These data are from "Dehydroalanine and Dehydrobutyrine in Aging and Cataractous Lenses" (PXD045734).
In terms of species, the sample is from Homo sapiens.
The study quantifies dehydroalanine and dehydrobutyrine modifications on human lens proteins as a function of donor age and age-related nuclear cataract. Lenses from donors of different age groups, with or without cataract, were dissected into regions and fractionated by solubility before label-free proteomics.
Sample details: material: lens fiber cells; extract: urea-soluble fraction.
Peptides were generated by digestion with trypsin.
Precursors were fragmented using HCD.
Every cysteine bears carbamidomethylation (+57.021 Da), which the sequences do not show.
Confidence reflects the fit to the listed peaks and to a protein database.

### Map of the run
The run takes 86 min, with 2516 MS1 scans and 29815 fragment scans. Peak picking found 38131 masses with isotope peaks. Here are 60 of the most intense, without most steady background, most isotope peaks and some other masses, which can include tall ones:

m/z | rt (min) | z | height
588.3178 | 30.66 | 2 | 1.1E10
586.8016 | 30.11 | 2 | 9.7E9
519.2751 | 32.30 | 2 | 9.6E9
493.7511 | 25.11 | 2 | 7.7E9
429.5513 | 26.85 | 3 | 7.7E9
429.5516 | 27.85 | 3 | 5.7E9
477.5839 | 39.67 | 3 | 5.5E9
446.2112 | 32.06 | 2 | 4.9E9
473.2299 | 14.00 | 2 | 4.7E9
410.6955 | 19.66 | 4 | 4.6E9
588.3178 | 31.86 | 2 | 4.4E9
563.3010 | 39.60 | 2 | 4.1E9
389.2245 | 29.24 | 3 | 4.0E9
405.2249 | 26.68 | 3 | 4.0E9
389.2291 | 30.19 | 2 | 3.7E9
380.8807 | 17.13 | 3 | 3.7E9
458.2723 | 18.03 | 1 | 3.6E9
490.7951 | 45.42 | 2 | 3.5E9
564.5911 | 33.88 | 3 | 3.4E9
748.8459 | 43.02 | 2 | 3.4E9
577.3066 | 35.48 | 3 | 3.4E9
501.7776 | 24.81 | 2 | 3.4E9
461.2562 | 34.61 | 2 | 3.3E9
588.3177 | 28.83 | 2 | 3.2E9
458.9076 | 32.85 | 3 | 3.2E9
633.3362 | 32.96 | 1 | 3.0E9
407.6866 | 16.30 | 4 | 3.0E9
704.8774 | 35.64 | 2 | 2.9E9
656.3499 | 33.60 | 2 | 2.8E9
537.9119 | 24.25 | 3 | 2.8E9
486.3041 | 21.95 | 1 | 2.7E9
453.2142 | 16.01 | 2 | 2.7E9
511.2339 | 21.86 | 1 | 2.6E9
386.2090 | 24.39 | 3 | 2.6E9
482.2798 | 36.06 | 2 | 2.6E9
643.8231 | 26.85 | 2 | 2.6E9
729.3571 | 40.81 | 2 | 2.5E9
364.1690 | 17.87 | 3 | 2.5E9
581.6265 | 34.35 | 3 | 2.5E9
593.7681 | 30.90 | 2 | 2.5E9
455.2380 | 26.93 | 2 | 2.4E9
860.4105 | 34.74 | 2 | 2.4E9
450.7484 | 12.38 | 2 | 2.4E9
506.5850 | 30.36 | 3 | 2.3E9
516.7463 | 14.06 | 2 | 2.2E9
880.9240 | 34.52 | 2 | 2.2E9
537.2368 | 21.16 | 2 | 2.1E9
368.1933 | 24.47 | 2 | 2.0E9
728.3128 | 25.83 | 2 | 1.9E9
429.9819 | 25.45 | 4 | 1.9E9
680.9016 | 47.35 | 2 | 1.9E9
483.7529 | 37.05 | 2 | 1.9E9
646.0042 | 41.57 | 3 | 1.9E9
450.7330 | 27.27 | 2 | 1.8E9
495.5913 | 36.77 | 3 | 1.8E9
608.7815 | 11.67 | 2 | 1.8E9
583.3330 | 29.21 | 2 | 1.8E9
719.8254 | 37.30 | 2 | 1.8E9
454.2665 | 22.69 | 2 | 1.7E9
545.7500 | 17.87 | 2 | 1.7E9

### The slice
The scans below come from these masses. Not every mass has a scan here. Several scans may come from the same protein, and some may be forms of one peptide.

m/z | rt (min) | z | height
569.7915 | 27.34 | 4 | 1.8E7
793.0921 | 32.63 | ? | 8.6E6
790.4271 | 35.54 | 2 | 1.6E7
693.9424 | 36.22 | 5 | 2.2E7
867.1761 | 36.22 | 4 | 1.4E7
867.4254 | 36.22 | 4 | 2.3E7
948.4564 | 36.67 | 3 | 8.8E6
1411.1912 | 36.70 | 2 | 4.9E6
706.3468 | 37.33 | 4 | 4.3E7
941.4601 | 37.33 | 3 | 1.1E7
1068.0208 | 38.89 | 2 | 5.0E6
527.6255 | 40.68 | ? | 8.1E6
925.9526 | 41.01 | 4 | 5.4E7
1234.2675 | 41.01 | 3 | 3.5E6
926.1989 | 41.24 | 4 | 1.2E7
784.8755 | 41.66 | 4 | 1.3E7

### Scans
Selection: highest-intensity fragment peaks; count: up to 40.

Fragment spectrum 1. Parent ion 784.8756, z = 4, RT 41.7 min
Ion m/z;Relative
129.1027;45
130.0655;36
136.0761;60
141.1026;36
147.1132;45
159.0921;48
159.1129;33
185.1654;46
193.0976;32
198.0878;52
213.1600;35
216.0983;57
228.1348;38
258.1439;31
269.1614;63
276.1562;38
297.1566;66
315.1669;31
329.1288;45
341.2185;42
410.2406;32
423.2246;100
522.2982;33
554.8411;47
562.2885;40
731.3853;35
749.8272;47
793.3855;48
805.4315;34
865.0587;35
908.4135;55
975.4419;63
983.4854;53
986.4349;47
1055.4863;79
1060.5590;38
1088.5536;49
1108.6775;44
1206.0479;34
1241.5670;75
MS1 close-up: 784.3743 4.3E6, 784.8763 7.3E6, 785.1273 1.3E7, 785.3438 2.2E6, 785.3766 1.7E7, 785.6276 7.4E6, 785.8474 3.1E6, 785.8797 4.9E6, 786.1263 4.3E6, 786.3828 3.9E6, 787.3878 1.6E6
Peak annotations:
147.11	y1 +K
276.16	y2 +E
423.22	y3 +F
522.30	y4 +V
983.49	y8
216.10	b3 +AGS
315.17	b4 +V
129.10	y1-H2O
258.14	y2-H2O
198.09	b3-H2O
297.16	b4-H2O
410.24	b5-H2O
185.17	int. VL-CO
213.16	int. VL
228.13	int. VQ
341.22	int. LVQ
136.08	immonium Y
159.09	immonium W
Rank 1: AGSVLVQAGPWVGYEQANCKGEQFVFEK with a potassium ion in place of a proton (+37.956 Da) (unlocalised)
Estimated probability: 40%
Other contenders: another sequence or form (60%)
Source protein: Beta-crystallin B2 (CRYBB2, P43320), if the peptide is right

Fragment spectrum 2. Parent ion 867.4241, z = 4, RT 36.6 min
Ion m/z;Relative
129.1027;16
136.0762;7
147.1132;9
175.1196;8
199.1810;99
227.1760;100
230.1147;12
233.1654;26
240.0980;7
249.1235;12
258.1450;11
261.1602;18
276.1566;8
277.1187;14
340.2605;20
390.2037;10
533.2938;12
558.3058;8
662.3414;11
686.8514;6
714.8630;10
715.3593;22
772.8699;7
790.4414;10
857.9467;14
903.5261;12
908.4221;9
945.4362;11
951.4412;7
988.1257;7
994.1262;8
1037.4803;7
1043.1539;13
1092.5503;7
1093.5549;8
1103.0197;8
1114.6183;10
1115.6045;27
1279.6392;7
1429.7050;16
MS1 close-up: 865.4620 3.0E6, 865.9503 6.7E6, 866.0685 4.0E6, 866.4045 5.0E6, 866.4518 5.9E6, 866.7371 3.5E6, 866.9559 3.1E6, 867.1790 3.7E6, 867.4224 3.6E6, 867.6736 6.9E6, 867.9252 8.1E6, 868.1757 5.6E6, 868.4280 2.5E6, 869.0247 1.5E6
Peak annotations:
147.11	y1 +K
276.16	y2 +E
533.29	y5 +TGV
662.34	y6 +E
790.44	y7 +K
903.53	y8 +L
1115.60	y10 +PN[+0.9840]
558.31	y10²⁺
686.85	y12²⁺ +PC
1429.71	y13 +G
715.36	y13²⁺
772.87	y14²⁺ +N[+0.9840]
1103.02	y20²⁺
908.42	y24³⁺
994.13	y26³⁺ +EQ
1043.15	y27³⁺ +F
227.18	b2 +II
340.26	b3 +I
129.10	y1-H2O
258.15	y2-H2O
199.18	a2
233.17	int. IF-CO
249.12	int. FE-CO
261.16	int. IF
277.12	int. FE
390.20	int. IFE
Rank 1: IIIFEQENFQGHSHELN[+0.9840]GPCPN[+0.9840]LKETGVEK
Estimated probability: 95%
Other contenders: none in contention
Source protein: Beta-crystallin B2 (CRYBB2, P43320)

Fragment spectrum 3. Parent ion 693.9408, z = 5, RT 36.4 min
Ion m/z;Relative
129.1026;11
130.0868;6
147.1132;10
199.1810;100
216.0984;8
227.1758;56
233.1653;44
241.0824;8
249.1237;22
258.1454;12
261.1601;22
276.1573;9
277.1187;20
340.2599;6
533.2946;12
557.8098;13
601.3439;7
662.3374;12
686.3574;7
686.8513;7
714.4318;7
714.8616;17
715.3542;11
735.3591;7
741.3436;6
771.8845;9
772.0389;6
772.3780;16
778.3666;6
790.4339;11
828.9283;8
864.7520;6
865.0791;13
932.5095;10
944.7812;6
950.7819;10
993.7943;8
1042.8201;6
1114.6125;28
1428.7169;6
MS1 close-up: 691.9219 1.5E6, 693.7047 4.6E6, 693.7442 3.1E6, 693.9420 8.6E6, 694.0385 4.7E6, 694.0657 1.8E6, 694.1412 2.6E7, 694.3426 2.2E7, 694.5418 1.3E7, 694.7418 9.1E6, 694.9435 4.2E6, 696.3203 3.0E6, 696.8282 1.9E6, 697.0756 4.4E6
Compared with scan 2, this peptide measures about 1.00 Da lighter. Shared peaks include scan 2's b2, b3, y1, y2, y5, y6 and y7. Moved by the same mass, divided by the ion's charge: scan 2's y10 to 1114.61, y10²⁺ to 557.81, y12²⁺ to 686.36, y13 to 1428.72, y13²⁺ to 714.86.
Peak annotations:
147.11	y1 +K
276.16	y2 +E
533.29	y5 +TGV
662.34	y6 +E
790.43	y7 +K
1114.61	y10 +PNL
557.81	y10²⁺
686.36	y12²⁺ +PC
1428.72	y13 +G
714.86	y13²⁺
828.93	y15²⁺ +LN[+0.9840]
735.36	y20³⁺
865.08	y23³⁺ +NFQ
950.78	y25³⁺ +QE
993.79	y26³⁺ +E
1042.82	y27³⁺ +F
227.18	b2 +II
340.26	b3 +I
772.38	b13²⁺
129.10	y1-H2O
130.09	y1-NH3
258.15	y2-H2O
199.18	a2
233.17	int. IF-CO
249.12	int. FE-CO
261.16	int. IF
277.12	int. FE
Rank 1: IIIFEQENFQGHSHELN[+0.9840]GPCPNLKETGVEK
Estimated probability: 90%
Other contenders: none in contention
Source protein: Beta-crystallin B2 (CRYBB2, P43320)

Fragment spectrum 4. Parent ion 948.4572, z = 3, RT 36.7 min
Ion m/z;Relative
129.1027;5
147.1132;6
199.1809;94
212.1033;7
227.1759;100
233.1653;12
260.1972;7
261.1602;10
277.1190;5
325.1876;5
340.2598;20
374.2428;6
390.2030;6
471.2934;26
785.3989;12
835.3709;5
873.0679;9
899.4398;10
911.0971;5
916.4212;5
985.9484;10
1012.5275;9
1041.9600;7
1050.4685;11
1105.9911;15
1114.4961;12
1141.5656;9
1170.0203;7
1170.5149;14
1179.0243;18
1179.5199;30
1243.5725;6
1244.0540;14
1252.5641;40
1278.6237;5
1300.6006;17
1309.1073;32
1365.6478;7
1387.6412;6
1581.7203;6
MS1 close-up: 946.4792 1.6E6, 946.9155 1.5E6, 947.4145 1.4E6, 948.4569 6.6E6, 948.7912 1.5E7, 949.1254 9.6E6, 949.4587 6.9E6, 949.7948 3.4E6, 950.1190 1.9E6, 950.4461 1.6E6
Peak annotations: none made
Rank 1: none found

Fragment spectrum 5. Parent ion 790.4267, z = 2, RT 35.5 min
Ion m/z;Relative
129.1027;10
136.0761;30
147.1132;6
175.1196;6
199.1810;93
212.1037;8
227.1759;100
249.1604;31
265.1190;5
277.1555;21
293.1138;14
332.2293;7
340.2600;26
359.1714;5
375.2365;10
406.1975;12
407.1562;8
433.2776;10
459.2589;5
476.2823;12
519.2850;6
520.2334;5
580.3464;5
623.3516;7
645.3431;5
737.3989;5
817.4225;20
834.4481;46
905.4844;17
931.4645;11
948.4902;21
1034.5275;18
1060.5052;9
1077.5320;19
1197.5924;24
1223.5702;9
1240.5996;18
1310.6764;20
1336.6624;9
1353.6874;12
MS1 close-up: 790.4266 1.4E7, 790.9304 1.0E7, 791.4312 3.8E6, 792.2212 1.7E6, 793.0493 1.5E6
Peak annotations:
147.11	y1 +K
375.24	y3 +GK[+43.0058]
476.28	y4 +T
623.35	y5 +F
737.40	y6 +N
834.45	y7 +P
948.49	y8 +N
1077.53	y9 +E
1240.60	y10 +Y
1353.69	y11 +L
227.18	b2 +II
340.26	b3 +L
129.10	y1-H2O
459.26	y4-NH3
817.42	y7-NH3
931.46	y8-NH3
1060.51	y9-NH3
1223.57	y10-NH3
1336.66	y11-NH3
199.18	a2
212.10	int. NP
249.16	int. LY-CO
265.12	int. YE-CO
277.16	int. LY
293.11	int. YE
359.17	int. PNF
406.20	int. LYE
407.16	int. YEN
519.29	int. ILYE
136.08	immonium Y
Rank 1: IILYENPNFTGK[+43.0058]K
Estimated probability: 85%
Other contenders: another sequence or form (15%)
Source protein: Beta-crystallin B2 (CRYBB2, P43320)

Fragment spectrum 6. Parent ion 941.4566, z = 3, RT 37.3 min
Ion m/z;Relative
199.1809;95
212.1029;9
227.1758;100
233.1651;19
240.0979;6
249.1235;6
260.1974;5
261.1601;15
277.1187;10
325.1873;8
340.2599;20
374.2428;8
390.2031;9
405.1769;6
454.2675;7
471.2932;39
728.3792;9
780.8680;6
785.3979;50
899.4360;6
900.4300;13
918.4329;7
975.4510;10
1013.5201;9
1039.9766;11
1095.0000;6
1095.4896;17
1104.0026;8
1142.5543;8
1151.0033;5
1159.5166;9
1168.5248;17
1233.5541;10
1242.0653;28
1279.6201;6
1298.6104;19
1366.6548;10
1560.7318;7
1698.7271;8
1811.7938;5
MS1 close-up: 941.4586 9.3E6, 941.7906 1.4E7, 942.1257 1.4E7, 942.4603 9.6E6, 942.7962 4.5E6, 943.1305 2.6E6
Against scan 3, the neutral mass is about 643.32 Da lighter. Shared peaks include scan 3's b2 and b3. Moved by the same mass: scan 3's y10 to 471.29 (y4 here), y13 to 785.40 (y7 here).
Peak annotations:
260.20	y2 +LK
374.24	y3 +N
471.29	y4 +P
728.38	y6 +PC
785.40	y7 +G
900.43	y8 +N[+0.9840]
1013.52	y9 +L
1142.55	y10 +E
1279.62	y11 +H
1366.65	y12 +S
1560.73	y14 +GH
780.87	y14²⁺
918.43	y16²⁺ +FQ
975.45	y17²⁺ +N
1039.98	y18²⁺ +E
1104.00	y19²⁺ +Q
1168.52	y20²⁺ +E
1242.07	y21²⁺ +F
1298.61	y22²⁺ +I
227.18	b2 +II
340.26	b3 +I
454.27	y4-NH3
1095.00	y19-H2O²⁺
1095.49	y19-NH3²⁺
1159.52	y20-H2O²⁺
1233.55	y21-NH3²⁺
199.18	a2
212.10	int. PN
233.17	int. IF-CO
249.12	int. FE-CO
261.16	int. IF
277.12	int. FE
325.19	int. PNL
390.20	int. IFE
405.18	int. FEQ
Rank 1: IIIFEQENFQGHSHELN[+0.9840]GPCPNLK
Estimated probability: 99%
Other contenders: none in contention
Source protein: Beta-crystallin B2 (CRYBB2, P43320)

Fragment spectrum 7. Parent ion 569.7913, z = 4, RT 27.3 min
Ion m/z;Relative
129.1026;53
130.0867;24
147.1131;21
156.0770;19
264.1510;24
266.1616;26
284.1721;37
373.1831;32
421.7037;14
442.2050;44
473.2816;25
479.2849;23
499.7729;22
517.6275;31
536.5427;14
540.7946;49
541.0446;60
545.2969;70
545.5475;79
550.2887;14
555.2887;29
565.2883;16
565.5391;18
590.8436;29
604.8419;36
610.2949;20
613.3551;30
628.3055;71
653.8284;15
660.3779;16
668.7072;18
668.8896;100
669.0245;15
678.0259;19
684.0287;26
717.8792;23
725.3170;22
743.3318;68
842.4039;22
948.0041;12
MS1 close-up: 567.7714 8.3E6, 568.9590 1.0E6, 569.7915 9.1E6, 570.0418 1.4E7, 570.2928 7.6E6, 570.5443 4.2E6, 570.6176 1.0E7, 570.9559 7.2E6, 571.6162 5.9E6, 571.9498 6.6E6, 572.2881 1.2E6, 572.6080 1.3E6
Peak annotations:
147.11	y1 +K
284.17	y2 +H
628.31	y5 +SQE
743.33	y6 +D
842.40	y7 +V
421.70	y7²⁺
373.18	b3 +RTD
653.83	b11²⁺
717.88	b12²⁺ +K
550.29	b14³⁺ +VD
129.10	y1-H2O
130.09	y1-NH3
266.16	y2-H2O
610.29	y5-H2O
725.32	y6-H2O
442.21	b4-H3PO4
555.29	b5-H3PO4
499.77	b9-H3PO4²⁺
604.84	b11-H3PO4²⁺
668.89	b12-H3PO4²⁺
948.00	b17-H3PO4²⁺
545.30	parent-H3PO4⁴⁺
565.29	parent-H2O⁴⁺
565.54	parent-NH3⁴⁺
545.55	parent-H3PO4⁴⁺ M+1
Rank 1: RTDS[+79.9663]LSSLRPIKVDSQEHK
Estimated probability: 80%
Other contenders: RTDSLS[+79.9663]SLRPIKVDSQEHK (10%); RTDSLSS[+79.9663]LRPIKVDSQEHK (5%)
Source protein: Beta-crystallin B2 (CRYBB2, P43320)

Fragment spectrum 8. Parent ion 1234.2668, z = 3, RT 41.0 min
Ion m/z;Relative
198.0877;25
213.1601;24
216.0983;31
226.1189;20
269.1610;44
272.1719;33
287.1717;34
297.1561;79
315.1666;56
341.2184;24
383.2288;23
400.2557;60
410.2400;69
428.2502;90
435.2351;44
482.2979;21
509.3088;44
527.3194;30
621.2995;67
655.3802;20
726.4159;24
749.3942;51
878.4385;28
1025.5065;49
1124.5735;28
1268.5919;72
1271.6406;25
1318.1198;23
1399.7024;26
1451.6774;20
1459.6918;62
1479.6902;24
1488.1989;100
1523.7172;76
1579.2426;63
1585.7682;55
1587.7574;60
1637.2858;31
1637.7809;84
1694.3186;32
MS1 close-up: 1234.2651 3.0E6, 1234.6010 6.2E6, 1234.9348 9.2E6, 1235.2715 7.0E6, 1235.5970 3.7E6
Peak annotations:
272.17	y2 +PR
435.24	y3 +Y
621.30	y5 +GE
749.39	y6 +K
878.44	y7 +E
1025.51	y8 +F
1124.57	y9 +V
1271.64	y10 +F
1399.70	y11 +Q
1585.77	y13 +GE
1268.59	y21²⁺
1318.12	y22²⁺ +V
1459.69	y24²⁺ +PW
1488.20	y25²⁺ +G
1523.72	y26²⁺ +A
1587.76	y27²⁺ +Q
1637.29	y28²⁺ +V
216.10	b3 +AGS
315.17	b4 +V
428.25	b5 +L
527.32	b6 +V
655.38	b7 +Q
726.42	b8 +A
1479.69	y25-NH3²⁺
1579.24	y27-NH3²⁺
198.09	b3-H2O
297.16	b4-H2O
410.24	b5-H2O
509.31	b6-H2O
287.17	a4
400.26	a5
213.16	int. VL
226.12	int. AGP
341.22	int. LVQ
1637.78	y28²⁺ M+1
Rank 1: AGSVLVQAGPWVGYEQANCKGEQFVFEKGEYPR
Estimated probability: 99%
Other contenders: none in contention
Source protein: Beta-crystallin B2 (CRYBB2, P43320)

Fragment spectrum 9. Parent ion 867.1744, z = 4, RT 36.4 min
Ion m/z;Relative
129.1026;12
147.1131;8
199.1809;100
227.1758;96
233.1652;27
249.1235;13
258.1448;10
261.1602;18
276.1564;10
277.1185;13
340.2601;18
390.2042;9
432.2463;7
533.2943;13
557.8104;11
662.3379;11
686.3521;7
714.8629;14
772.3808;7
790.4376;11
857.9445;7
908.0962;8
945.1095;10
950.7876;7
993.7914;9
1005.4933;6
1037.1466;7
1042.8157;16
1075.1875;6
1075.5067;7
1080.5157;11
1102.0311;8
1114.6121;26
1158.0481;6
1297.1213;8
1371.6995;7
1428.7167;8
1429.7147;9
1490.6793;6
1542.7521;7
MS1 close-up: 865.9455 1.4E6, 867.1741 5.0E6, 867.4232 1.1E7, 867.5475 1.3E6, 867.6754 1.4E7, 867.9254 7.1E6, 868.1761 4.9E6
Same neutral mass as scan 3, in a different charge state and at about the same time. The peaks in common include that scan's y7, y10, y10²⁺, y12²⁺, y13, y13²⁺, y26³⁺ and y27³⁺.
Peak annotations:
147.11	y1 +K
276.16	y2 +E
432.25	y4 +GV
533.29	y5 +T
662.34	y6 +E
790.44	y7 +K
1114.61	y10 +PNL
557.81	y10²⁺
1371.70	y12 +PC
686.35	y12²⁺
1428.72	y13 +G
714.86	y13²⁺
1005.49	y18²⁺
1297.12	y23²⁺
908.10	y24³⁺ +E
993.79	y26³⁺ +EQ
1042.82	y27³⁺ +F
1080.52	y28³⁺ +I
227.18	b2 +II
340.26	b3 +I
772.38	b13²⁺
129.10	y1-H2O
258.14	y2-H2O
1158.05	y21-NH3²⁺
199.18	a2
233.17	int. IF-CO
249.12	int. FE-CO
261.16	int. IF
277.12	int. FE
390.20	int. IFE
1429.71	y13 M+1
Rank 1: IIIFEQENFQGHSHELN[+0.9840]GPCPNLKETGVEK
Estimated probability: 70%
Other contenders: IIIFEQEN[+0.9840]FQGHSHELNGPCPNLKETGVEK (15%); IIIFEQENFQ[+0.9840]GHSHELNGPCPNLKETGVEK (5%)
Source protein: Beta-crystallin B2 (CRYBB2, P43320)

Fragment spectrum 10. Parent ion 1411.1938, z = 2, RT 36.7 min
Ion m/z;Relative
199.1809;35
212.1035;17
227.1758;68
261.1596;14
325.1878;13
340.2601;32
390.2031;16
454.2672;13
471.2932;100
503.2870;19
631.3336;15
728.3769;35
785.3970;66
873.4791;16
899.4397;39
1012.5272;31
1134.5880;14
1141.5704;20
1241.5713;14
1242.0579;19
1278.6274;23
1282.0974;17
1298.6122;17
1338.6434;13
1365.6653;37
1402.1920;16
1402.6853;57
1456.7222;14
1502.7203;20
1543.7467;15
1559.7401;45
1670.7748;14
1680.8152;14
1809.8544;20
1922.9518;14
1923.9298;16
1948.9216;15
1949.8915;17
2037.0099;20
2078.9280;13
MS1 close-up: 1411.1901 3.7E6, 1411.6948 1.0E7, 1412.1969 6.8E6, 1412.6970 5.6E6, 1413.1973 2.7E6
Relative to scan 6, the neutral mass is about 0.97 Da lighter. The peaks in common include scan 6's b2, b3, y4, y6 and y7. Moved by the same mass: that scan's y8 to 899.44, y9 to 1012.53, y10 to 1141.57, y11 to 1278.63, y12 to 1365.67.
Peak annotations:
471.29	y4
631.33	y5 +C
728.38	y6 +P
785.40	y7 +G
899.44	y8 +N
1012.53	y9 +L
1141.57	y10 +E
1278.63	y11 +H
1365.67	y12 +S
1502.72	y13 +H
1559.74	y14 +G
1948.92	y17 +NFQ
1241.57	y21²⁺
227.18	b2 +II
340.26	b3 +I
873.48	b7
1134.59	b9 +NF
1456.72	b12 +QGH
1543.75	b13 +S
1680.82	b14 +H
1809.85	b15 +E
1922.95	b16 +L
2037.01	b17 +N
454.27	y4-NH3
1670.77	y15-NH3
199.18	a2
1402.19	parent-H2O²⁺
1402.69	parent-NH3²⁺
212.10	int. PN
261.16	int. IF
325.19	int. PNL
390.20	int. IFE
503.29	int. IIFE
Rank 1: IIIFEQENFQGHSHELNGPCPNLK
Estimated probability: 99%
Other contenders: none in contention
Source protein: Beta-crystallin B2 (CRYBB2, P43320)

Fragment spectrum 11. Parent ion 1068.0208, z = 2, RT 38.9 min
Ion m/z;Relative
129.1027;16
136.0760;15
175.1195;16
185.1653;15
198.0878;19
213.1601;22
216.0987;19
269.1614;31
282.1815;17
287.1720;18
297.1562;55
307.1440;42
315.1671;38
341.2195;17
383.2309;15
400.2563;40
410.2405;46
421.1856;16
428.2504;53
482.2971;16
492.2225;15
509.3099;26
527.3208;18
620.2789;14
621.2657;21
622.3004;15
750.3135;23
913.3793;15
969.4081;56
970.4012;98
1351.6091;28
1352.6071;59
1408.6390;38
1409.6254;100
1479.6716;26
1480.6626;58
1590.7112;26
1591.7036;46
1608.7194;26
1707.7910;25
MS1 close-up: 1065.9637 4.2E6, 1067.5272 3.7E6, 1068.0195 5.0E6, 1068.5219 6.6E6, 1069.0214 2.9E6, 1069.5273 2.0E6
Compared with scan 8, this peptide measures about 1565.75 Da lighter. Shared peaks include scan 8's b3, b4, b5 and b6.
Peak annotations:
307.14	y2 +CK
421.19	y3 +N
492.22	y4 +A
621.27	y5 +Q[+0.9840]
750.31	y6 +E
913.38	y7 +Y
970.40	y8 +G
1352.61	y11 +PWV
1409.63	y12 +G
1480.66	y13 +A
1608.72	y14 +Q
1707.79	y15 +V
216.10	b3 +AGS
315.17	b4 +V
428.25	b5 +L
527.32	b6 +V
129.10	y1-H2O
1590.71	y14-H2O
1591.70	y14-NH3
198.09	b3-H2O
297.16	b4-H2O
410.24	b5-H2O
509.31	b6-H2O
287.17	a4
400.26	a5
185.17	int. VL-CO
213.16	int. VL
341.22	int. LVQ
136.08	immonium Y
Rank 1: AGSVLVQAGPWVGYEQ[+0.9840]ANCK
Estimated probability: 98%
Other contenders: none in contention
Source protein: Beta-crystallin B2 (CRYBB2, P43320)

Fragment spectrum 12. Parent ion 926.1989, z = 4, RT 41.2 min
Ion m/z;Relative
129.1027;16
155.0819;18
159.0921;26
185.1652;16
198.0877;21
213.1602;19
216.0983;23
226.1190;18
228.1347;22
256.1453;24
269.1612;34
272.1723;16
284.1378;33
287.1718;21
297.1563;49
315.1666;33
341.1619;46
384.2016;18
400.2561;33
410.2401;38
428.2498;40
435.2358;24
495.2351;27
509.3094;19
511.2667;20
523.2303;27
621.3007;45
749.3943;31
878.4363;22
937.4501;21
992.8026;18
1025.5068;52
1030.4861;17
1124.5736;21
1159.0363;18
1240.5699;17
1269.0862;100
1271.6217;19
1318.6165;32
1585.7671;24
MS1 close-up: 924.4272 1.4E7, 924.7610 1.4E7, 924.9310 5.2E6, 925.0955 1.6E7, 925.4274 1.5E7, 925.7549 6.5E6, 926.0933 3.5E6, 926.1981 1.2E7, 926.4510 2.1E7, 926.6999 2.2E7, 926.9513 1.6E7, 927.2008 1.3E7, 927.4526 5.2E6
Compared with scan 8, this peptide measures about 0.99 Da heavier. Shared peaks include that scan's y2, y3, y5, y6, y7, y8, y9 and y13. Moved by the same mass, divided by the ion's charge: that scan's y21²⁺ to 1269.09, y22²⁺ to 1318.62.
Peak annotations:
272.17	y2 +PR
435.24	y3 +Y
621.30	y5 +GE
749.39	y6 +K
878.44	y7 +E
1025.51	y8 +F
1124.57	y9 +V
1585.77	y13
937.45	y15²⁺ +CK
1030.49	y17²⁺ +AN[+0.9840]
1159.04	y19²⁺ +EQ
1240.57	y20²⁺ +Y
1269.09	y21²⁺ +G
1318.62	y22²⁺ +V
992.80	y25³⁺ +GPW
216.10	b3 +AGS
315.17	b4 +V
428.25	b5 +L
198.09	b3-H2O
297.16	b4-H2O
410.24	b5-H2O
509.31	b6-H2O
287.17	a4
400.26	a5
155.08	int. GP
185.17	int. VL-CO
213.16	int. VL
226.12	int. AGP
228.13	int. VQ
256.15	int. PW-CO
284.14	int. PW
341.16	int. GPW
159.09	immonium W
Rank 1: AGSVLVQAGPWVGYEQAN[+0.9840]CKGEQFVFEKGEYPR
Estimated probability: 90%
Other contenders: AGSVLVQAGPWVGYEQ[+0.9840]ANCKGEQFVFEKGEYPR (5%)
Source protein: Beta-crystallin B2 (CRYBB2, P43320)

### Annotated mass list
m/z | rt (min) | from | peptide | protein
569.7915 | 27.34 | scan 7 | RTDS[+79.9663]LSSLRPIKVDSQEHK (site uncertain) | CRYBB2
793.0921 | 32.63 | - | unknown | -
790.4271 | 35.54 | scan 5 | IILYENPNFTGK[+43.0058]K | CRYBB2
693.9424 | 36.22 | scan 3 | IIIFEQENFQGHSHELN[+0.9840]GPCPNLKETGVEK | CRYBB2
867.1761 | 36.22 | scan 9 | IIIFEQENFQGHSHELN[+0.9840]GPCPNLKETGVEK (site uncertain) | CRYBB2
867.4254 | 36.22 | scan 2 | IIIFEQENFQGHSHELN[+0.9840]GPCPN[+0.9840]LKETGVEK | CRYBB2
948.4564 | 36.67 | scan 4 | unknown | -
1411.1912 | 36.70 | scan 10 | IIIFEQENFQGHSHELNGPCPNLK | CRYBB2
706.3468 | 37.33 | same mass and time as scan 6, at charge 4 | IIIFEQENFQGHSHELN[+0.9840]GPCPNLK | CRYBB2
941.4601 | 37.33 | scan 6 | IIIFEQENFQGHSHELN[+0.9840]GPCPNLK | CRYBB2
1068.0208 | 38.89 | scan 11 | AGSVLVQAGPWVGYEQ[+0.9840]ANCK | CRYBB2
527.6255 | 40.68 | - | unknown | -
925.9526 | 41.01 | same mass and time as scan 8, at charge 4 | AGSVLVQAGPWVGYEQANCKGEQFVFEKGEYPR | CRYBB2
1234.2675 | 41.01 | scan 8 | AGSVLVQAGPWVGYEQANCKGEQFVFEKGEYPR | CRYBB2
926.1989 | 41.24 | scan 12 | AGSVLVQAGPWVGYEQAN[+0.9840]CKGEQFVFEKGEYPR (site uncertain) | CRYBB2
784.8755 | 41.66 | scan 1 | AGSVLVQAGPWVGYEQANCKGEQFVFEK and a potassium ion in place of a proton (+37.956 Da), position not fixed by the fragments (only a guess) | CRYBB2, if the peptide is right

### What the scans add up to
- Scans 2, 3, 5, 6, 7, 8, 9, 10, 11 and 12: 6 peptides of Beta-crystallin B2 (CRYBB2, P43320). These scans cover residues 19-81 and 90-121 of its 205 residues. Scan 1 may belong here too.